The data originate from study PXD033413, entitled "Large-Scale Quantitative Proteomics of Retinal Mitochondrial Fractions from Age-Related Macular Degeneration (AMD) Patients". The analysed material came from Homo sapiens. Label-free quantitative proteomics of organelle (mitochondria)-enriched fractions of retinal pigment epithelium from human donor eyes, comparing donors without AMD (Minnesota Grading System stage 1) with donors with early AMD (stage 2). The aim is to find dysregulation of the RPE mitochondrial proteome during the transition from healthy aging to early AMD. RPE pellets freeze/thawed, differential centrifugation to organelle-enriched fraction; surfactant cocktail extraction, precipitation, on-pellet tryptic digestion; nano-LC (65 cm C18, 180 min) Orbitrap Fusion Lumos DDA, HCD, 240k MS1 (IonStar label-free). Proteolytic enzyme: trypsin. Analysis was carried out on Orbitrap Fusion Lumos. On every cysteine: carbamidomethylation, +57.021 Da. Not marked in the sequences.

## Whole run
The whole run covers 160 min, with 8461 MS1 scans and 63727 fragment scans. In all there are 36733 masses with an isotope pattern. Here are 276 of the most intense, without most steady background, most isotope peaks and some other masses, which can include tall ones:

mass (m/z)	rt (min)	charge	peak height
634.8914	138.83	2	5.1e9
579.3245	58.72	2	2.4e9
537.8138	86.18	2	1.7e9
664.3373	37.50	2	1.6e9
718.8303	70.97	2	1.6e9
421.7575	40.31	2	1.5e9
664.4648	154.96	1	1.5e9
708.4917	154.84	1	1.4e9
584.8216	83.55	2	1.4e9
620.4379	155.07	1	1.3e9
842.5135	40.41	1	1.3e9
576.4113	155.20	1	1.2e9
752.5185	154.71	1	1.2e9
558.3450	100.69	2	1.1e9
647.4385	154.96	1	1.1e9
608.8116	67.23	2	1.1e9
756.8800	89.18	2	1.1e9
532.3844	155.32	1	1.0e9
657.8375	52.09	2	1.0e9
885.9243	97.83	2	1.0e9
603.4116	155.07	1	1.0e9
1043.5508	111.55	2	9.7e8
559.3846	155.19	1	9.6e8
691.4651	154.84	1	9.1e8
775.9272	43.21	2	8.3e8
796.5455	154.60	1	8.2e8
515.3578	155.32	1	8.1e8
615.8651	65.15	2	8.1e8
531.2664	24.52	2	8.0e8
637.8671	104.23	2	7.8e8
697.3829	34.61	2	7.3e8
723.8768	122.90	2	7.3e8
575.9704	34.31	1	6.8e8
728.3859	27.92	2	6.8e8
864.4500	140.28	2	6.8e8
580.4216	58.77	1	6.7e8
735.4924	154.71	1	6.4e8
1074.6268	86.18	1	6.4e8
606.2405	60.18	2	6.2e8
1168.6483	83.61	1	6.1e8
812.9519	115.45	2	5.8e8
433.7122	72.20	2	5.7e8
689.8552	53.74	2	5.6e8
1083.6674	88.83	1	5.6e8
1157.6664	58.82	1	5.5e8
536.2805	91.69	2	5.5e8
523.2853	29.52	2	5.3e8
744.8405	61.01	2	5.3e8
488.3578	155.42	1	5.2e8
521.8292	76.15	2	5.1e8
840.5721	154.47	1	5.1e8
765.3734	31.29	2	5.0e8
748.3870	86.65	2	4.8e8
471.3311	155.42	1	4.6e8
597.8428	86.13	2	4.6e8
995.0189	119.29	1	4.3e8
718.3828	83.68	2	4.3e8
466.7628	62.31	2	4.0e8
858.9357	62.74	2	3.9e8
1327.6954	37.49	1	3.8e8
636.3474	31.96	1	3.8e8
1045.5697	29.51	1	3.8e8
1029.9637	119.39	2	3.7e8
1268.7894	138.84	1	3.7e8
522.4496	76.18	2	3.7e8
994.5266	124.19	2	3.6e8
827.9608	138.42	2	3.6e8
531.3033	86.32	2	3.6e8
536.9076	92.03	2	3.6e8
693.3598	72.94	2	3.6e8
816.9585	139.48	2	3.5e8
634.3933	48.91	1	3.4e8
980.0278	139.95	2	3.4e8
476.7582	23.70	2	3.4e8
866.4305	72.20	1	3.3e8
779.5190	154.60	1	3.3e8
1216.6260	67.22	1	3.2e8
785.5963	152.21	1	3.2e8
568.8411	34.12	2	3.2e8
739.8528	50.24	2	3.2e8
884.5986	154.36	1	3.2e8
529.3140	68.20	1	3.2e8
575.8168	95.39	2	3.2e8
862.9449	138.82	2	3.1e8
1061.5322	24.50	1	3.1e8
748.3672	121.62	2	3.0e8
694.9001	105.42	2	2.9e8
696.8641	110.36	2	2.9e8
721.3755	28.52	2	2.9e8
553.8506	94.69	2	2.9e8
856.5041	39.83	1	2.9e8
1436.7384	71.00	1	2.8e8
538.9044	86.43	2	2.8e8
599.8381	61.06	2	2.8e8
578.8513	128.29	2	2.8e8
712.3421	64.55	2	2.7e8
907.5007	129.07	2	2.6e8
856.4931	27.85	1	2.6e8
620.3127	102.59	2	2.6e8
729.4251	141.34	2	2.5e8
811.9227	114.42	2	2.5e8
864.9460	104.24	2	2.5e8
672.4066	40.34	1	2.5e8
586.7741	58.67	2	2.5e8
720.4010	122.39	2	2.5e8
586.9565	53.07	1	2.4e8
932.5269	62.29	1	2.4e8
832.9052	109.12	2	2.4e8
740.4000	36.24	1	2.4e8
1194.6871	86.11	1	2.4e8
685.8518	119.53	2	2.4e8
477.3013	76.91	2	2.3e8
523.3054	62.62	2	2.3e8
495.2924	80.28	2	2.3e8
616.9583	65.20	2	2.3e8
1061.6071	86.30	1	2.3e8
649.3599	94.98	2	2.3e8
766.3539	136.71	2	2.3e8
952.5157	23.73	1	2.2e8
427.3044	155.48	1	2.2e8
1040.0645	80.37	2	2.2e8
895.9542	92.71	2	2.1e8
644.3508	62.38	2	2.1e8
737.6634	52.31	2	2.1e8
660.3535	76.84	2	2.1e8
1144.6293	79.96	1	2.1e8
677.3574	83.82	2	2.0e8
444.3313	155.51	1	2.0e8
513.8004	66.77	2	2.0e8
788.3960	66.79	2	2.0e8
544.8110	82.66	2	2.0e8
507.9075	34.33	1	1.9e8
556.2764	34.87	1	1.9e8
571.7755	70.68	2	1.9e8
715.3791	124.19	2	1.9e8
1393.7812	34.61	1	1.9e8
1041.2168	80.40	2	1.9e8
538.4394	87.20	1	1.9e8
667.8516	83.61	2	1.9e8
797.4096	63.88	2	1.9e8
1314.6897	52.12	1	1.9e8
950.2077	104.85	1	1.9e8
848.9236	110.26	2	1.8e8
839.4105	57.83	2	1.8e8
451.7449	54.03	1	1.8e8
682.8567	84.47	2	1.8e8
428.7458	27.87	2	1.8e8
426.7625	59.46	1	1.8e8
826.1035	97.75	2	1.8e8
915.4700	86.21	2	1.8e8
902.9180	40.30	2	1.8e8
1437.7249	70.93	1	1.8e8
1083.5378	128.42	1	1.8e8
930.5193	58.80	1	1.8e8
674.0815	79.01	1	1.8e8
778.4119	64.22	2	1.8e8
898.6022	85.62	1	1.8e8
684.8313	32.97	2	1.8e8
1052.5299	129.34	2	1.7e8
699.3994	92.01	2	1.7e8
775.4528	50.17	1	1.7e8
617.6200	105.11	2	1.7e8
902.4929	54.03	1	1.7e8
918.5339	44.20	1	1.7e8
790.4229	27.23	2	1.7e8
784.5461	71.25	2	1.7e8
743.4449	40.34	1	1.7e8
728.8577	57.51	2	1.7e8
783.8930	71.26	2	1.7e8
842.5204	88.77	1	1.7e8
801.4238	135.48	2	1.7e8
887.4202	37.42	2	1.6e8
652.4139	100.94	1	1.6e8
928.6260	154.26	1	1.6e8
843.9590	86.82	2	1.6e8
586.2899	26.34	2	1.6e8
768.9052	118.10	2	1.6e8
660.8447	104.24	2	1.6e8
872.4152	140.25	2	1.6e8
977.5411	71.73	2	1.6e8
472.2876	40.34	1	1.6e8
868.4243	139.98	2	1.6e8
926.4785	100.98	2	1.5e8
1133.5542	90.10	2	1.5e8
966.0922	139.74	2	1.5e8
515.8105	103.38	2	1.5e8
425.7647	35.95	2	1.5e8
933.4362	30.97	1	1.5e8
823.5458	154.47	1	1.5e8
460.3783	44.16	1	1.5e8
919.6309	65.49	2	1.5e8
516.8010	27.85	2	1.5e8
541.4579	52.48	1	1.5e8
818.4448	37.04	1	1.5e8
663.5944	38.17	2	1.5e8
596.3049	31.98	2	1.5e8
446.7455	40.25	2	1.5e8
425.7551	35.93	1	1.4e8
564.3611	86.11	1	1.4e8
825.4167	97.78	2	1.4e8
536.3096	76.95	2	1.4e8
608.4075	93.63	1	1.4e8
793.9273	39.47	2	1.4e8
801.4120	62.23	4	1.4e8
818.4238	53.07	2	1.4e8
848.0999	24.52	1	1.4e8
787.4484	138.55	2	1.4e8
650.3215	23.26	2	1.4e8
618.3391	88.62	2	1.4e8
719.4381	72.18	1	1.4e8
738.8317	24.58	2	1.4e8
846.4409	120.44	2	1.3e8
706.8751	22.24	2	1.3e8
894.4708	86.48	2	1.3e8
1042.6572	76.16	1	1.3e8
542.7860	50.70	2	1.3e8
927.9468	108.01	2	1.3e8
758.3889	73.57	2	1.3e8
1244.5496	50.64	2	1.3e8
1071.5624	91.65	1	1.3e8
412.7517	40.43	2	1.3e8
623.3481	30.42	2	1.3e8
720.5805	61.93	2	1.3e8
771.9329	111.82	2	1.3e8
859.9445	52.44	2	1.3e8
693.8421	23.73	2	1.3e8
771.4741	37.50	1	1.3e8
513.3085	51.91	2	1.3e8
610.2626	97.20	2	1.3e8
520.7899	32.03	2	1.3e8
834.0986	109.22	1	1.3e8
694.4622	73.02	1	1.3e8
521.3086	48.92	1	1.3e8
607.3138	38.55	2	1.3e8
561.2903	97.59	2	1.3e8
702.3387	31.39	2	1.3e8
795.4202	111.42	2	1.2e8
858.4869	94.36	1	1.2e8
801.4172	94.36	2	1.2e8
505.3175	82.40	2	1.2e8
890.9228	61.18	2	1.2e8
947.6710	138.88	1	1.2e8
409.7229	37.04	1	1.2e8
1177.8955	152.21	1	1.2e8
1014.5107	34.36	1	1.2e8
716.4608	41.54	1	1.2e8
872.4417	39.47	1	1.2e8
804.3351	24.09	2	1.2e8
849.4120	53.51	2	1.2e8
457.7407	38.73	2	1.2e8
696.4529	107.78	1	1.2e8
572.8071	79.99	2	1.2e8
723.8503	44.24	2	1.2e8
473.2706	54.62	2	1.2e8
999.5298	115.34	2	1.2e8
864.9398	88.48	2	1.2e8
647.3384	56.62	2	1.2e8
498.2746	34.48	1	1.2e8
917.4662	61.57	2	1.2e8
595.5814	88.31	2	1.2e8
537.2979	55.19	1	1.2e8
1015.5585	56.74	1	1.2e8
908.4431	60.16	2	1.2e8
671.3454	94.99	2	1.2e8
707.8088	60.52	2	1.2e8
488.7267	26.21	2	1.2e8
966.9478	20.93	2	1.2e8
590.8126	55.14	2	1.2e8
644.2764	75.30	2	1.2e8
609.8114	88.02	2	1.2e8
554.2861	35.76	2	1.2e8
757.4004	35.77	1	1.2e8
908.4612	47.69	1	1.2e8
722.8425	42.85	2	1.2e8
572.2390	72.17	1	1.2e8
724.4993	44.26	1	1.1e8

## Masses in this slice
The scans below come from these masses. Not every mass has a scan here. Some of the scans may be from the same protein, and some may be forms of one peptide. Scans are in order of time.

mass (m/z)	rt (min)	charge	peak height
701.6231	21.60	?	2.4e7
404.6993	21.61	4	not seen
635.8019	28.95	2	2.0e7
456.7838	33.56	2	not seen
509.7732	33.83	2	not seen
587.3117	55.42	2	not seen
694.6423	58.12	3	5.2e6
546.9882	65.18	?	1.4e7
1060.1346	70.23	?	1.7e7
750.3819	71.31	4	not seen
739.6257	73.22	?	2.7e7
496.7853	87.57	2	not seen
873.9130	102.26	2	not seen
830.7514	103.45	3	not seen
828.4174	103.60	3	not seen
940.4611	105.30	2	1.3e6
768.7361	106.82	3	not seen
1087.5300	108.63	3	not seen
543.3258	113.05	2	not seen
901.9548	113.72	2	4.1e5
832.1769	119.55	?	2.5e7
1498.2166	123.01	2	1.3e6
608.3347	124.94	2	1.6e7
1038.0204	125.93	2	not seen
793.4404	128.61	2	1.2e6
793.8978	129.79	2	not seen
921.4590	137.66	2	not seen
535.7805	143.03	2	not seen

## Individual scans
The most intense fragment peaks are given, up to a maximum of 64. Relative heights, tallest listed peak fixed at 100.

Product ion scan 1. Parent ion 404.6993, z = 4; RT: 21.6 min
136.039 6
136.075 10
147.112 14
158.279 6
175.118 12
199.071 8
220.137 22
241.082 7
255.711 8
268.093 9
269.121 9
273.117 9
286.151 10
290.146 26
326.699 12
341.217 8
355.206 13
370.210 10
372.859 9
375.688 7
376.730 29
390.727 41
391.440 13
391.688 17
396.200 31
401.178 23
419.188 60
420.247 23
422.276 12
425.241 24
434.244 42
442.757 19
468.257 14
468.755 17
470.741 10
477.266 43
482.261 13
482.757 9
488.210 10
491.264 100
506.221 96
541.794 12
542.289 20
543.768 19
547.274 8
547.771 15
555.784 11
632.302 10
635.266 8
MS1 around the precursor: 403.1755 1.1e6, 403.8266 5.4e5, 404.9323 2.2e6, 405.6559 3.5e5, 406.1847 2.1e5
Potential peptides:
- LRRPEGASNESERD (confidence 99%)
Protein: Peroxisomal membrane protein PEX14 (PEX14, O75381)
Fragment assignments:
y2+: 290.146
y3+: 419.188
y4+: 506.221
y5+: 635.266
b4+++: 175.118
b5++: 326.699
b6++: 355.206
b7++: 390.727
b8++: 434.244
b9++: 491.264
b10++: 555.784
y2-NH3+: 273.117
y3-H2O+: 401.178
y4-H2O+: 488.210
b8-H2O++: 425.241
b9-H2O++: 482.261
b9-NH3++: 482.757
b10-NH3++: 547.274
internal ER: 286.151

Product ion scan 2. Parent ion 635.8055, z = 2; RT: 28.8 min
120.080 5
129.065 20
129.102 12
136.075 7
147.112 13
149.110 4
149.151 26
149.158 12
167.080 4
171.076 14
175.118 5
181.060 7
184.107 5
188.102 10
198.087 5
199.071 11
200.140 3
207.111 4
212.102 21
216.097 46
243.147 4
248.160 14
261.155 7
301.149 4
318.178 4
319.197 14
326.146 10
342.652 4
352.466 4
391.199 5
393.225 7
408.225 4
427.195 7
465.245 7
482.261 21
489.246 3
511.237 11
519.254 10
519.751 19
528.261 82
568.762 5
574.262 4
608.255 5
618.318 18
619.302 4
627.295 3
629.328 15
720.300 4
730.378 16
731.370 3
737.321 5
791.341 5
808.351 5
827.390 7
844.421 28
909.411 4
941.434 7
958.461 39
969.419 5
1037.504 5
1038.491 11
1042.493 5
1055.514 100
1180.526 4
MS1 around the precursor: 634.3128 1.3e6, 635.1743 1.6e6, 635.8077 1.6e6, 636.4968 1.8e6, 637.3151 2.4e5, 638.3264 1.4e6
Potential peptides:
- TNPNNTFYATK (confidence 99%)
Protein: Stress-70 protein, mitochondrial (HSPA9, P38646)
Fragment assignments:
y1+: 147.112
y2+: 248.160
y3+: 319.197
y4+: 482.261
y5+: 629.328
y6+: 730.378
y7+: 844.421
y8+: 958.461
y9+: 1055.514
y9++: 528.261
b2+: 216.097
b4+: 427.195
y1-H2O+: 129.102
y7-NH3+: 827.390
y8-NH3+: 941.434
y9-H2O+: 1037.504
y9-NH3+: 1038.491
y9-H2O++: 519.254
y9-NH3++: 519.751
b2-H2O+: 198.087
b2-NH3+: 199.071
a2+: 188.102
precursor-NH3++: 627.295
internal NP-CO: 184.107
internal NP: 212.102
internal NPN: 326.146
internal PNNTF: 574.262
internal PNNTFY: 737.321
immonium F: 120.080
immonium Y: 136.075

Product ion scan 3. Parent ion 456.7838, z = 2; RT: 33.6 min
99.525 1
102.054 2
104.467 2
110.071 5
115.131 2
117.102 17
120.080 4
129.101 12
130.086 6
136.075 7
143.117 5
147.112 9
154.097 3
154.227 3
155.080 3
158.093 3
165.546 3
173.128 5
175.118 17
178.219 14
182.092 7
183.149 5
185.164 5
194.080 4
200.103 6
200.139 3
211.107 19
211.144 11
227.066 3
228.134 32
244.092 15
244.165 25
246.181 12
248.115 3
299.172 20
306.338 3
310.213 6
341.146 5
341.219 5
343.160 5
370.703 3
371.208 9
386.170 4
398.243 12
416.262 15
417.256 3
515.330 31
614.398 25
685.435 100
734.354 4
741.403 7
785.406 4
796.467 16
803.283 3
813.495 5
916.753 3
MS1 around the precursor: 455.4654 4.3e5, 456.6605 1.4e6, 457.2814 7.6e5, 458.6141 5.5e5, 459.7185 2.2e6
Potential peptides:
- VQAVVAVAR (confidence 99%)
Protein: Spectrin beta chain, non-erythrocytic 1 (SPTBN1, Q01082)
Fragment assignments:
y1+: 175.118
y4+: 416.262
y5+: 515.330
y6+: 614.398
y7+: 685.435
y8+: 813.495
b2+: 228.134
b3+: 299.172
b4+: 398.243
y1-NH3+: 158.093
y8-NH3+: 796.467
b2-NH3+: 211.107
a2+: 200.139
internal QA: 200.103
internal AVVA: 341.219

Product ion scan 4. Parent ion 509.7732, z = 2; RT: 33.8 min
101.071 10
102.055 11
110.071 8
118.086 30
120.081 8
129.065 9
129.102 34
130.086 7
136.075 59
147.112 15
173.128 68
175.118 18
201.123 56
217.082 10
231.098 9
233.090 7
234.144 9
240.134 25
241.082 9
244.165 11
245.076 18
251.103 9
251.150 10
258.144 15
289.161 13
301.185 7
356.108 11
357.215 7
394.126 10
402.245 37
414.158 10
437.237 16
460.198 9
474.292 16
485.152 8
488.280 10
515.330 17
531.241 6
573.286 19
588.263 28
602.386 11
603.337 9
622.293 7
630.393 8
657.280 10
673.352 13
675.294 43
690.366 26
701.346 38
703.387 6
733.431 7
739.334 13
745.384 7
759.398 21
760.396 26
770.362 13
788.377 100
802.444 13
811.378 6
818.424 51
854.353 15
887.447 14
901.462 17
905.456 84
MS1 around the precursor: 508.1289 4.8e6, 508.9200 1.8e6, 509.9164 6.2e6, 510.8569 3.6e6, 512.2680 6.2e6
Potential peptides:
- ISGASEKDIV (confidence 99%)
Protein: Glutamate dehydrogenase 1, mitochondrial (GLUD1, P00367) (or a close relative)
Fragment assignments:
y1+: 118.086
y4+: 474.292
y5+: 603.337
y6+: 690.366
y8+: 818.424
y9+: 905.456
b2+: 201.123
b3+: 258.144
b7+: 673.352
b8+: 788.377
b9+: 901.462
y9-H2O+: 887.447
b3-H2O+: 240.134
b8-H2O+: 770.362
a2+: 173.128
internal GA-CO: 101.071
internal GA: 129.065
internal SE: 217.082
internal KDI: 357.215
immonium E: 102.055

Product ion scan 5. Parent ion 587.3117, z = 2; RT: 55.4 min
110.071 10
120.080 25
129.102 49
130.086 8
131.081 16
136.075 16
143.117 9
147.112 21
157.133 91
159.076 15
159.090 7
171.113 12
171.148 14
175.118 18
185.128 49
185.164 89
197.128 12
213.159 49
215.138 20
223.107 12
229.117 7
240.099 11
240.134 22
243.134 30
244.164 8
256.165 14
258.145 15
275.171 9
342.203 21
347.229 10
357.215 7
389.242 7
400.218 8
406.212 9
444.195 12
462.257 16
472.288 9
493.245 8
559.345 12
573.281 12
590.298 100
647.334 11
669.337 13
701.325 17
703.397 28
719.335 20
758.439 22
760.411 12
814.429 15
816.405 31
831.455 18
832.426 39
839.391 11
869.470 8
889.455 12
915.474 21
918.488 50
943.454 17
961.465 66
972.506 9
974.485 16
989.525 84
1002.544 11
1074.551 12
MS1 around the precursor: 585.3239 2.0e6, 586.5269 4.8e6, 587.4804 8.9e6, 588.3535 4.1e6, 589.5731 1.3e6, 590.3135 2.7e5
Potential peptides:
- VLELEPSMQK (confidence 99%)
Protein: Aryl-hydrocarbon-interacting protein-like 1 (AIPL1, Q9NZN9)
Fragment assignments:
y1+: 147.112
y2+: 275.171
y3+: 406.212
y4+: 493.245
y5+: 590.298
y6+: 719.335
y7+: 832.426
y8+: 961.465
y9+: 1074.551
b2+: 213.159
b3+: 342.203
y1-H2O+: 129.102
y1-NH3+: 130.086
y2-NH3+: 258.145
y5-NH3+: 573.281
y6-H2O+: 701.325
y7-H2O+: 814.429
y8-H2O+: 943.454
a2+: 185.164
Probably co-isolated: ALASQLQDSLK/2 at m/z 587.33, with b2+ 185.128, b3+ 256.165, y3+ 347.229, y4+ 462.257, y6+ 703.397, y7+ 831.455, y8+ 918.488, y9+ 989.525

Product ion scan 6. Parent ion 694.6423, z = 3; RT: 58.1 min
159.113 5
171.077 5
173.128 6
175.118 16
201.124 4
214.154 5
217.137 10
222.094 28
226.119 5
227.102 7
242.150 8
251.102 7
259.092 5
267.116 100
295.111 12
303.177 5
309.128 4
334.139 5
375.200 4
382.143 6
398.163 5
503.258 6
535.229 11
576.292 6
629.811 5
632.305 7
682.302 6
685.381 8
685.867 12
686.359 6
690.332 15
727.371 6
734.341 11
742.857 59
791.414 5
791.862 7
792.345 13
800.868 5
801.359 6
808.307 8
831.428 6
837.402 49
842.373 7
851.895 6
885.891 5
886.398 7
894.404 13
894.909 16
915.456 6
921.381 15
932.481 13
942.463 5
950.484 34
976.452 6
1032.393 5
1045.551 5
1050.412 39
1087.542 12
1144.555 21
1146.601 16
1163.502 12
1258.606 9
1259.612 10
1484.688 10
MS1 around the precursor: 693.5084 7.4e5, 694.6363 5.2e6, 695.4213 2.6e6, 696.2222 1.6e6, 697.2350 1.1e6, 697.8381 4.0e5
Potential peptides:
- MYSTDPENGHIFNCIQR (confidence 99%)
Protein: Glutathione S-transferase 3, mitochondrial (MGST3, O14880)
Fragment assignments:
y1+: 175.118
y2+: 303.177
y4+: 576.292
y5+: 690.332
y6+: 837.402
y7+: 950.484
y8+: 1087.542
y9+: 1144.555
y10+: 1258.606
y10++: 629.811
y12+: 1484.688
y12++: 742.857
y15++: 894.404
b2+: 295.111
b3+: 382.143
y12-NH3++: 734.341
y13-NH3++: 791.862
y14-NH3++: 842.373
y15-NH3++: 885.891
a2+: 267.116
internal IQ-CO: 214.154
internal PE: 227.102
internal IQ: 242.150
internal YS: 251.102
internal NGH: 309.128
internal IFN: 375.200
internal PENG: 398.163
internal IFNC: 535.229
y15-NH3++ isotope: 886.398
y15++ isotope: 894.909
y10+ isotope: 1259.612

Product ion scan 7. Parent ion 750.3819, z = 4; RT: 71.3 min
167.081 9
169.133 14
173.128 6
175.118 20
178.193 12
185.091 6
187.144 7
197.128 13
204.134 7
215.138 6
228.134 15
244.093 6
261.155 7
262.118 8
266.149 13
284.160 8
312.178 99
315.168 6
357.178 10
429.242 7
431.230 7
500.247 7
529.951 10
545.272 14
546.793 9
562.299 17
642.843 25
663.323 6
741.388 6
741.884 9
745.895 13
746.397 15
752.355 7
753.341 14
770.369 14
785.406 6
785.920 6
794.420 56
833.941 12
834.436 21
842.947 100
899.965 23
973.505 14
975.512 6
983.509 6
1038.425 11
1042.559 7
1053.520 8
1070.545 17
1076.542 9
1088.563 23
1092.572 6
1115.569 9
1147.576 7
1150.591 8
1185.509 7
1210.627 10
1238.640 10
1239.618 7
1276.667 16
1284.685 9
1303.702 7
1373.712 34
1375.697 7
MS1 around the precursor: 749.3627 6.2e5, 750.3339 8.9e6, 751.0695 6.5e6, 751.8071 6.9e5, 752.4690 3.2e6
Potential peptides:
- LNEQEGVPSVFNPPPSRPLQVNTADHR (confidence 90%)
Protein: FAS-associated factor 2 (FAF2, Q96CS3)
Fragment assignments:
y1+: 175.118
y2+: 312.178
y10+: 1150.591
y13++: 745.895
y14++: 794.420
y14+++: 529.951
y15++: 842.947
y15+++: 562.299
y16++: 899.965
b2+: 228.134
b3+: 357.178
b7+: 770.369
b10+: 1053.520
y15-H2O++: 833.941
y15-NH3++: 834.436
b7-H2O+: 752.355
b7-NH3+: 753.341
internal PS-H2O: 167.081
internal VP-CO: 169.133
internal PS: 185.091
internal VP: 197.128
internal NE: 244.093
internal FN: 262.118
internal VPS-H2O: 266.149
internal VPS: 284.160
internal VNT: 315.168
internal PSVF: 431.230
internal PSVFN: 545.272
y13++ isotope: 746.397

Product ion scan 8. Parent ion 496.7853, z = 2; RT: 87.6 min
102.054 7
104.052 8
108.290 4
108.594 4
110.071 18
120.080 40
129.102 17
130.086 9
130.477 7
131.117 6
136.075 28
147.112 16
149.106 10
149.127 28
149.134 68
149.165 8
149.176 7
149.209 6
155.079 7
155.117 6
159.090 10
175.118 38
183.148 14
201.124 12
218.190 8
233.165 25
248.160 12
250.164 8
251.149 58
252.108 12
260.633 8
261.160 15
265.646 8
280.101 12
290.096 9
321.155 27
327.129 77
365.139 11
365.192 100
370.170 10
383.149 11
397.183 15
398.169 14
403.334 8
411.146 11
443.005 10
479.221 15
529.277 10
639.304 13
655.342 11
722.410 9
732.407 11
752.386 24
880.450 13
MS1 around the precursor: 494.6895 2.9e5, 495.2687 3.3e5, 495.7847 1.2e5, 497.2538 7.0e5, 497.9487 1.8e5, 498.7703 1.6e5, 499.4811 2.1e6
Potential peptides: no reliable match

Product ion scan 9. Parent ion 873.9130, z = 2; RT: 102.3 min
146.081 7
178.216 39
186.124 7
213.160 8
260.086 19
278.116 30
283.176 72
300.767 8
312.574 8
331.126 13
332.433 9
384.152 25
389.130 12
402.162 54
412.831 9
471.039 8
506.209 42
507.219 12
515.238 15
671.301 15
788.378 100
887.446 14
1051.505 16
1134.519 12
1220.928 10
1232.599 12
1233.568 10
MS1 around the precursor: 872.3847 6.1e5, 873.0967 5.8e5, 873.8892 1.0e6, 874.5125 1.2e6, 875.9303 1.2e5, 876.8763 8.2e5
Potential peptides:
- SGDAAIVDMVPGKPMCV (confidence 99%)
Protein: Elongation factor 1-alpha 1 (EEF1A1, P68104) (or a close relative)
Fragment assignments:
y2+: 278.116
y4+: 506.209
y7+: 788.378
y8+: 887.446
b3+: 260.086
b4+: 331.126
b5+: 402.162
b5-H2O+: 384.152
internal GK: 186.124
internal IV: 213.160
internal PGK: 283.176
internal PMC: 389.130
internal PGKPMC: 671.301

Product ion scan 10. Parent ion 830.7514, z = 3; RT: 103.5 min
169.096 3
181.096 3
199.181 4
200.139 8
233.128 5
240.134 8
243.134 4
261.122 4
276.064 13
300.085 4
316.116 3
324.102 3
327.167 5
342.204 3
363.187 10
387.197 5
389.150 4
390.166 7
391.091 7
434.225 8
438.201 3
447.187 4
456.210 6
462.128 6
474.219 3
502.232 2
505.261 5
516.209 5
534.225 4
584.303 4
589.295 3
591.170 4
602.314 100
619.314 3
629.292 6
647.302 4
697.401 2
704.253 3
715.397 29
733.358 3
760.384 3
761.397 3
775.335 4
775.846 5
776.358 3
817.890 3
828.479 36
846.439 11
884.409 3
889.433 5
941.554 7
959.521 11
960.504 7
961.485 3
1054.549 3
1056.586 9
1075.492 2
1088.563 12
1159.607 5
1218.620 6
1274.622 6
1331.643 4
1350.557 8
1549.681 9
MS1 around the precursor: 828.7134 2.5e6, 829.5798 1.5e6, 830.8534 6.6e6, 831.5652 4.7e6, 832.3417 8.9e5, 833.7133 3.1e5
Potential peptides:
- AKPYEGSILEADCDILIPAASEK (confidence 99%)
Protein: Glutamate dehydrogenase 1, mitochondrial (GLUD1, P00367)
Fragment assignments:
y3+: 363.187
y4+: 434.225
y5+: 505.261
y6+: 602.314
y7+: 715.397
y8+: 828.479
y9+: 941.554
y10+: 1056.586
y12+: 1331.643
b2+: 200.139
b5+: 589.295
b7+: 733.358
b8+: 846.439
b9+: 959.521
b10+: 1088.563
b11+: 1159.607
b12+: 1274.622
b14+: 1549.681
b14++: 775.335
y6-H2O+: 584.303
b6-NH3+: 629.292
internal PA: 169.096
internal PY-CO: 233.128
internal PAA: 240.134
internal LE: 243.134
internal PY: 261.122
internal DC: 276.064
internal EAD: 316.116
internal PAAS: 327.167
internal DIL: 342.204
internal CDI: 389.150
internal PYE: 390.166
internal DCD: 391.091
internal PYEG: 447.187
internal PAASE: 456.210
internal ADCD: 462.128
internal CDIL: 502.232
internal PYEGSI: 647.302

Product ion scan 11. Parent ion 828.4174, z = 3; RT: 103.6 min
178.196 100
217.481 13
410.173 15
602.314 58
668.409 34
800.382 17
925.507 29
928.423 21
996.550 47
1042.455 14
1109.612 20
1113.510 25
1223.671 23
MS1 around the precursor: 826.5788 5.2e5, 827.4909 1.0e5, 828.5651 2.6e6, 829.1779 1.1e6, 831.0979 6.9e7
Potential peptides:
- SNAHYNLQNAFNLAEQHLGLTK (confidence 90%)
Protein: Spectrin beta chain, non-erythrocytic 1 (SPTBN1, Q01082)
Fragment assignments:
y6+: 668.409
y8+: 925.507
y9+: 996.550
y10+: 1109.612
y11+: 1223.671
b4+: 410.173
b7+: 800.382
b8+: 928.423
b9+: 1042.455
b10+: 1113.510

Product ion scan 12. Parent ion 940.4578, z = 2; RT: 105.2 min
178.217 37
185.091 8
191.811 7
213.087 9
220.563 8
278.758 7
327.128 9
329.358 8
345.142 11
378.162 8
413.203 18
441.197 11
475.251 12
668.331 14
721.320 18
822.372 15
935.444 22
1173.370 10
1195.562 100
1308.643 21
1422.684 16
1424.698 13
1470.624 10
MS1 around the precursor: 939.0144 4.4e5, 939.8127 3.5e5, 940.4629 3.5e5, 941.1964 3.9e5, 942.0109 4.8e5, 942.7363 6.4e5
Potential peptides:
- QTDINLPYLTMDSSGPK (confidence 99%)
Protein: Stress-70 protein, mitochondrial (HSPA9, P38646)
Fragment assignments:
y5+: 475.251
y7+: 721.320
y8+: 822.372
y9+: 935.444
y11+: 1195.562
y12+: 1308.643
y13+: 1422.684
b3+: 345.142
b2-NH3+: 213.087
b3-H2O+: 327.128
b4-NH3+: 441.197
b6-NH3+: 668.331

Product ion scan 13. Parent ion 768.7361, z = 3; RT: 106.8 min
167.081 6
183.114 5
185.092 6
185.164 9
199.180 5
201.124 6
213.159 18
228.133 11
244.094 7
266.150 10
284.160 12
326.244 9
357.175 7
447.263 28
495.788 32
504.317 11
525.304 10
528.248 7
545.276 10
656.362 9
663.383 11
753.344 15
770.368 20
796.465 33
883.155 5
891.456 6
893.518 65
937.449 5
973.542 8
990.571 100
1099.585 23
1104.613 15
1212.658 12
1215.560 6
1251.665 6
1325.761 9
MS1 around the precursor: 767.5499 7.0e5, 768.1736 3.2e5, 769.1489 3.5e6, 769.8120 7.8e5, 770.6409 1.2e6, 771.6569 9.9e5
Relative to scan 7, the neutral mass is about 694.31 Da lighter. The peaks in common include scan 7's b2+, b3+ and b7+. Shifted by that mass, divided by the ion's charge: that scan's y14++ to 447.263 (y8++ here), y15++ to 495.788 (y9++ here).
Potential peptides:
- LNEQEGVPSVFNPPPSRPLQV (confidence 90%)
Protein: FAS-associated factor 2 (FAF2, Q96CS3)
Fragment assignments:
y7+: 796.465
y8+: 893.518
y8++: 447.263
y9+: 990.571
y9++: 495.788
y10+: 1104.613
b2+: 228.133
b3+: 357.175
b7+: 770.368
y9-NH3+: 973.542
b7-NH3+: 753.344
internal PS-H2O: 167.081
internal PS: 185.092
internal NE: 244.094
internal VPS-H2O: 266.150
internal VPS: 284.160

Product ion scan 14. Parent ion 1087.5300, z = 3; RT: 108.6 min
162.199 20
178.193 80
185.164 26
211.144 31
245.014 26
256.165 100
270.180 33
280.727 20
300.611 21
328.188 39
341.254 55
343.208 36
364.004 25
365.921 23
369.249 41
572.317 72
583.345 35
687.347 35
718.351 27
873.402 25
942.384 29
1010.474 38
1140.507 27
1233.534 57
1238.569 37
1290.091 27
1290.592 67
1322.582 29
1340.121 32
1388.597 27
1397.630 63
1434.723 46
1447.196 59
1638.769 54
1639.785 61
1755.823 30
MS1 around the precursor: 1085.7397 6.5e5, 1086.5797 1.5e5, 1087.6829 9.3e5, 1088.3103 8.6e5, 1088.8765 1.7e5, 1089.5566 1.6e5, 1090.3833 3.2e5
Potential peptides:
- VGVIVDVLSDTASNHN(+0.98)GFPVVEHADDTQPAR (confidence 35%)
Protein: H(+)/Cl(-) exchange transporter 7 (CLCN7, P51798), if the peptide is right
Fragment assignments:
y3+: 343.208
y5+: 572.317
y6+: 687.347
y8+: 873.402
y9+: 1010.474
y11+: 1238.569
y13+: 1434.723
y15+: 1638.769
y23++: 1233.534
y24++: 1290.091
b3+: 256.165
b4+: 369.249
b6+: 583.345
a4+: 341.254
internal GVI: 270.180
internal IVD: 328.188
y24++ isotope: 1290.592
y15+ isotope: 1639.785

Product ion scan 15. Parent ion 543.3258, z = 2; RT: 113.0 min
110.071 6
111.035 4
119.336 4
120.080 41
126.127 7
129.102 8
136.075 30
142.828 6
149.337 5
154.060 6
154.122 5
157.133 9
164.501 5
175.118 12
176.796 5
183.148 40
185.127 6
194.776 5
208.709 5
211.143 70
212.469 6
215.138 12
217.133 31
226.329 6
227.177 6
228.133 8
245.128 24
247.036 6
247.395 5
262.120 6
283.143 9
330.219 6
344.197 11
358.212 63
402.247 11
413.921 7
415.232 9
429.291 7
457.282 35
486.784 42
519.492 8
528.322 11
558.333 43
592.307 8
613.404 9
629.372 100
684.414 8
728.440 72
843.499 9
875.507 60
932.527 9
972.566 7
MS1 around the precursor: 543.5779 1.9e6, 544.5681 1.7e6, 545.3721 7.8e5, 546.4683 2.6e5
Potential peptides:
- LPFTPKNIR (confidence 95%)
Protein: Signal-induced proliferation-associated 1-like protein 3 (SIPA1L3, O60292)
Fragment assignments:
y1+: 175.118
y3+: 402.247
y6+: 728.440
y7+: 875.507
y8+: 972.566
y8++: 486.784
b2+: 211.143
b3+: 358.212
b6+: 684.414
a2+: 183.148
a3+: 330.219
internal PF-CO: 217.133
internal NI: 228.133
internal PF: 245.128
immonium F: 120.080

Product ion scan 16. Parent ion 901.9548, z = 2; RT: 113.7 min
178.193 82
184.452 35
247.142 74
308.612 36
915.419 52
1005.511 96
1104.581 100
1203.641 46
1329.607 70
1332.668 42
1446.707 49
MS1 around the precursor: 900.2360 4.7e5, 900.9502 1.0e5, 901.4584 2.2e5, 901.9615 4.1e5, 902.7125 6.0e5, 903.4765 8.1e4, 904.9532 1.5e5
Potential peptides:
- ENLNEVVSALTAQQMR (confidence 90%)
Protein: LysM and putative peptidoglycan-binding domain-containing protein 3 (LYSMD3, Q7Z3D4)
Fragment assignments:
y9+: 1005.511
y10+: 1104.581
y11+: 1203.641
y12+: 1332.668

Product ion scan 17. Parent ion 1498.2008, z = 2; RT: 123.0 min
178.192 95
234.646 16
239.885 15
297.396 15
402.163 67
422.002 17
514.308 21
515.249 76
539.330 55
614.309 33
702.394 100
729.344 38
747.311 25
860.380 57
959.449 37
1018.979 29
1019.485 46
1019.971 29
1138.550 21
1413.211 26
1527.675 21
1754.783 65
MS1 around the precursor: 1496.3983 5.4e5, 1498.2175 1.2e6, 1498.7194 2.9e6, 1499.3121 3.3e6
Potential peptides:
- SGDAAIVDMVPGKPMCVESFSDYPPLGR (confidence 90%)
Protein: Elongation factor 1-alpha 1 (EEF1A1, P68104) (or a close relative)
Fragment assignments:
y5+: 539.330
y6+: 702.394
y10+: 1138.550
y15+: 1754.783
y18++: 1018.979
b5+: 402.163
b6+: 515.249
b7+: 614.309
b8+: 729.344
b9+: 860.380
b10+: 959.449
y18++ isotope: 1019.485

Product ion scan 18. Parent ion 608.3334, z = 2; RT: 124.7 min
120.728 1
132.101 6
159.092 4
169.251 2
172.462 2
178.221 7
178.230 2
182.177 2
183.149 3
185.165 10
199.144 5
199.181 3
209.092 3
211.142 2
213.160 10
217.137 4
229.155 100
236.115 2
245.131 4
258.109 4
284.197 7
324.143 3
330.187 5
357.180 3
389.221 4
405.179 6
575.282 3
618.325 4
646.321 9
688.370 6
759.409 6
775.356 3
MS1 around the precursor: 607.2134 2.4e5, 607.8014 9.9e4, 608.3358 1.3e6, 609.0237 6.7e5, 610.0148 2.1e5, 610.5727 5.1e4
Potential peptides:
- IVAFADAAVEPI (confidence 99%)
Protein: Acetyl-CoA acetyltransferase, mitochondrial (ACAT1, P24752)
Fragment assignments:
y1+: 132.101
y2+: 229.155
b2+: 213.160
b3+: 284.197
b7+: 688.370
b8+: 759.409
a2+: 185.165
internal ADA: 258.109
internal VAFA: 389.221
internal AFAD: 405.179

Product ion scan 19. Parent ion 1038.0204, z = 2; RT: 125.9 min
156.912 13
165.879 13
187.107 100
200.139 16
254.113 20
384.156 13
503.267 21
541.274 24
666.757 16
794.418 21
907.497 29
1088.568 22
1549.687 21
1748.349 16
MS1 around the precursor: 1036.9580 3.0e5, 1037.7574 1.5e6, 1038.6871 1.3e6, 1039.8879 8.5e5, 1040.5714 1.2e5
Relative to scan 10, the neutral mass is about 415.21 Da lighter. Shared peaks include that scan's b2+, b10+ and b14+. Shifted by that mass: scan 10's y6+ to 187.107 (y2+ here).
Potential peptides:
- AKPYEGSILEADCDILIPA (confidence 60%)
Protein: Glutamate dehydrogenase 1, mitochondrial (GLUD1, P00367), if the peptide is right
Fragment assignments:
y2+: 187.107
b2+: 200.139
b10+: 1088.568
b14+: 1549.687

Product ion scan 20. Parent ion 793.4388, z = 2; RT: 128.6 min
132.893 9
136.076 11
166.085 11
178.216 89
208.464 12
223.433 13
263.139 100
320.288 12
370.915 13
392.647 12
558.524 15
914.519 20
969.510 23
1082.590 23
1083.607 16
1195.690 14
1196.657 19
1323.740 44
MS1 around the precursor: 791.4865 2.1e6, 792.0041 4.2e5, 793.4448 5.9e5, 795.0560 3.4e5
Potential peptides:
- KGPNVVGPYGLLQPF (confidence 90%)
Protein: NADH-ubiquinone oxidoreductase chain 1 (MT-ND1, P03886)
Fragment assignments:
y1+: 166.085
y2+: 263.139
b10+: 969.510
b11+: 1082.590
b12+: 1195.690
b13+: 1323.740
immonium Y: 136.076

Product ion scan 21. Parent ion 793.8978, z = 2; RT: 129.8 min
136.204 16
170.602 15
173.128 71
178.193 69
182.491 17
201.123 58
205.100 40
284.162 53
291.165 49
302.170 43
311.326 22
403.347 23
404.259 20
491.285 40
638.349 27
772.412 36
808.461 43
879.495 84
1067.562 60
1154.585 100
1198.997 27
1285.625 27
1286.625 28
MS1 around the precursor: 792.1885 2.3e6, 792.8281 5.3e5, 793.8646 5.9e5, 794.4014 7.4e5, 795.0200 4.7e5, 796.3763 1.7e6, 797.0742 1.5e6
Potential peptides:
- SLTMSGMAGLFSISGK (confidence 99%)
Protein: Thioredoxin-related transmembrane protein 4 (TMX4, Q9H1E5)
Fragment assignments:
y3+: 291.165
y5+: 491.285
y6+: 638.349
y8+: 808.461
y9+: 879.495
y11+: 1067.562
y12+: 1154.585
y13+: 1285.625
b2+: 201.123
b3+: 302.170
b3-H2O+: 284.162
a2+: 173.128
y13+ isotope: 1286.625

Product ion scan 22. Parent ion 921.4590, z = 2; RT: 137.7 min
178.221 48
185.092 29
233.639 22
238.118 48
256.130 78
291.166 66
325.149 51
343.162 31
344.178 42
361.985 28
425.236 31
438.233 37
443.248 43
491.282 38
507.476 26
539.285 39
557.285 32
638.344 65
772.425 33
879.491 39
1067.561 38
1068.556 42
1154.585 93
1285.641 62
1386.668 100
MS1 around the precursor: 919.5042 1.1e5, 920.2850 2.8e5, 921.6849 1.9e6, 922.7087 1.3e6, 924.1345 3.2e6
Compared with scan 21, this peptide measures about 255.12 Da heavier. The peaks in common include scan 21's y3+, y5+, y6+, y9+, y11+, y12+ and y13+. Moved by the same mass: that scan's b3+ to 557.285 (b6+ here).
Potential peptides:
- SPASLTMSGMAGLFSISGK (confidence 99%)
Protein: Thioredoxin-related transmembrane protein 4 (TMX4, Q9H1E5)
Fragment assignments:
y3+: 291.166
y5+: 491.282
y6+: 638.344
y9+: 879.491
y11+: 1067.561
y12+: 1154.585
y13+: 1285.641
y14+: 1386.668
b2+: 185.092
b3+: 256.130
b4+: 343.162
b6+: 557.285
b3-H2O+: 238.118
b4-H2O+: 325.149
b5-H2O+: 438.233
b6-H2O+: 539.285
y11+ isotope: 1068.556

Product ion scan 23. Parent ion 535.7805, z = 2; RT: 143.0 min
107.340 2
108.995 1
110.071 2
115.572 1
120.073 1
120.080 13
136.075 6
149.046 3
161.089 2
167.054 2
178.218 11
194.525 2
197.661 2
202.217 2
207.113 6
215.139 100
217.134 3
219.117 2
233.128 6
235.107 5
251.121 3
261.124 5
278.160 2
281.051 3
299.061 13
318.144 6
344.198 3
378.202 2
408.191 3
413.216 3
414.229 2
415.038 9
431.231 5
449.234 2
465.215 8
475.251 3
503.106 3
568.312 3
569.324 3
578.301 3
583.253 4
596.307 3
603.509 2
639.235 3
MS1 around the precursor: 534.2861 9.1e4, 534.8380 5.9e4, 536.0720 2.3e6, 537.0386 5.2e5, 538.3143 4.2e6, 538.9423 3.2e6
Potential peptides:
- FSFTLPYPV (confidence 95%)
Protein: Very-long-chain (3R)-3-hydroxyacyl-CoA dehydratase 3 (HACD3, Q9P035)
Fragment assignments:
y2+: 215.139
y3+: 378.202
y4+: 475.251
b2+: 235.107
b5+: 596.307
b4-H2O+: 465.215
b5-H2O+: 578.301
a2+: 207.113
a5+: 568.312
internal PY-CO: 233.128
internal PY: 261.124
immonium F: 120.080
immonium Y: 136.075

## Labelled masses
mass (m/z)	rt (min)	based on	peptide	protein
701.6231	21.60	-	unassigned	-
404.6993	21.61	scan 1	LRRPEGASNESERD	PEX14
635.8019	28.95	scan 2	TNPNNTFYATK	HSPA9
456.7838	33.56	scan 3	VQAVVAVAR	SPTBN1
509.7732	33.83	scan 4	ISGASEKDIV	GLUD1 (or a close relative)
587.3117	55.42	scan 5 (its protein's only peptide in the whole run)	VLELEPSMQK	AIPL1 (rests on one peptide)
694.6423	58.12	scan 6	MYSTDPENGHIFNCIQR	MGST3
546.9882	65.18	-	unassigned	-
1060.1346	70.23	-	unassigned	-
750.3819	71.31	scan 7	LNEQEGVPSVFNPPPSRPLQVNTADHR	FAF2
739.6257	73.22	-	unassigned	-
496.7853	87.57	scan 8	unassigned	-
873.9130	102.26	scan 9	SGDAAIVDMVPGKPMCV	EEF1A1 (or a close relative)
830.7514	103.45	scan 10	AKPYEGSILEADCDILIPAASEK	GLUD1
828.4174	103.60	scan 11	SNAHYNLQNAFNLAEQHLGLTK	SPTBN1
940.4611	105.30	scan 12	QTDINLPYLTMDSSGPK	HSPA9
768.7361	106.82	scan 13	LNEQEGVPSVFNPPPSRPLQV	FAF2
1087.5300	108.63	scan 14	VGVIVDVLSDTASNHN(+0.98)GFPVVEHADDTQPAR (only a guess)	CLCN7, if the peptide is right
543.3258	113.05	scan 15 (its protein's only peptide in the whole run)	LPFTPKNIR	SIPA1L3 (rests on one peptide)
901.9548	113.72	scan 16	ENLNEVVSALTAQQMR	LYSMD3
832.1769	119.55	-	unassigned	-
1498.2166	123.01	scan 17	SGDAAIVDMVPGKPMCVESFSDYPPLGR	EEF1A1 (or a close relative)
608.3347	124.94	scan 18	IVAFADAAVEPI	ACAT1
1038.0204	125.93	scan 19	AKPYEGSILEADCDILIPA (uncertain)	GLUD1, if the peptide is right
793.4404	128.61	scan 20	KGPNVVGPYGLLQPF	MT-ND1
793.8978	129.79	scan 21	SLTMSGMAGLFSISGK	TMX4
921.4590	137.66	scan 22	SPASLTMSGMAGLFSISGK	TMX4
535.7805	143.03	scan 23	FSFTLPYPV	HACD3

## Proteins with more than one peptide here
- Scans 2 and 12: 2 peptides of Stress-70 protein, mitochondrial (HSPA9, P38646). These scans cover residues 111-121 and 324-340 of its 679 residues.
- Scans 3 and 11: 2 peptides of Spectrin beta chain, non-erythrocytic 1 (SPTBN1, Q01082). These scans cover residues 228-249 and 478-486 of its 2364 residues.
- Scans 4 and 10: 2 peptides of Glutamate dehydrogenase 1, mitochondrial (GLUD1, P00367). These scans cover residues 364-386 and 497-506 of its 558 residues. 1 of the peptides could also come from a close relative. Scan 19 may belong here too.
- Scans 7 and 13: 2 peptides of FAS-associated factor 2 (FAF2, Q96CS3). These scans cover residues 51-77 of its 445 residues.
- Scans 9 and 17: 2 peptides of Elongation factor 1-alpha 1 (EEF1A1, P68104). These scans cover residues 396-423 of its 462 residues. Each could also come from a close relative.
- Scans 21 and 22: 2 peptides of Thioredoxin-related transmembrane protein 4 (TMX4, Q9H1E5). These scans cover residues 151-169 of its 349 residues.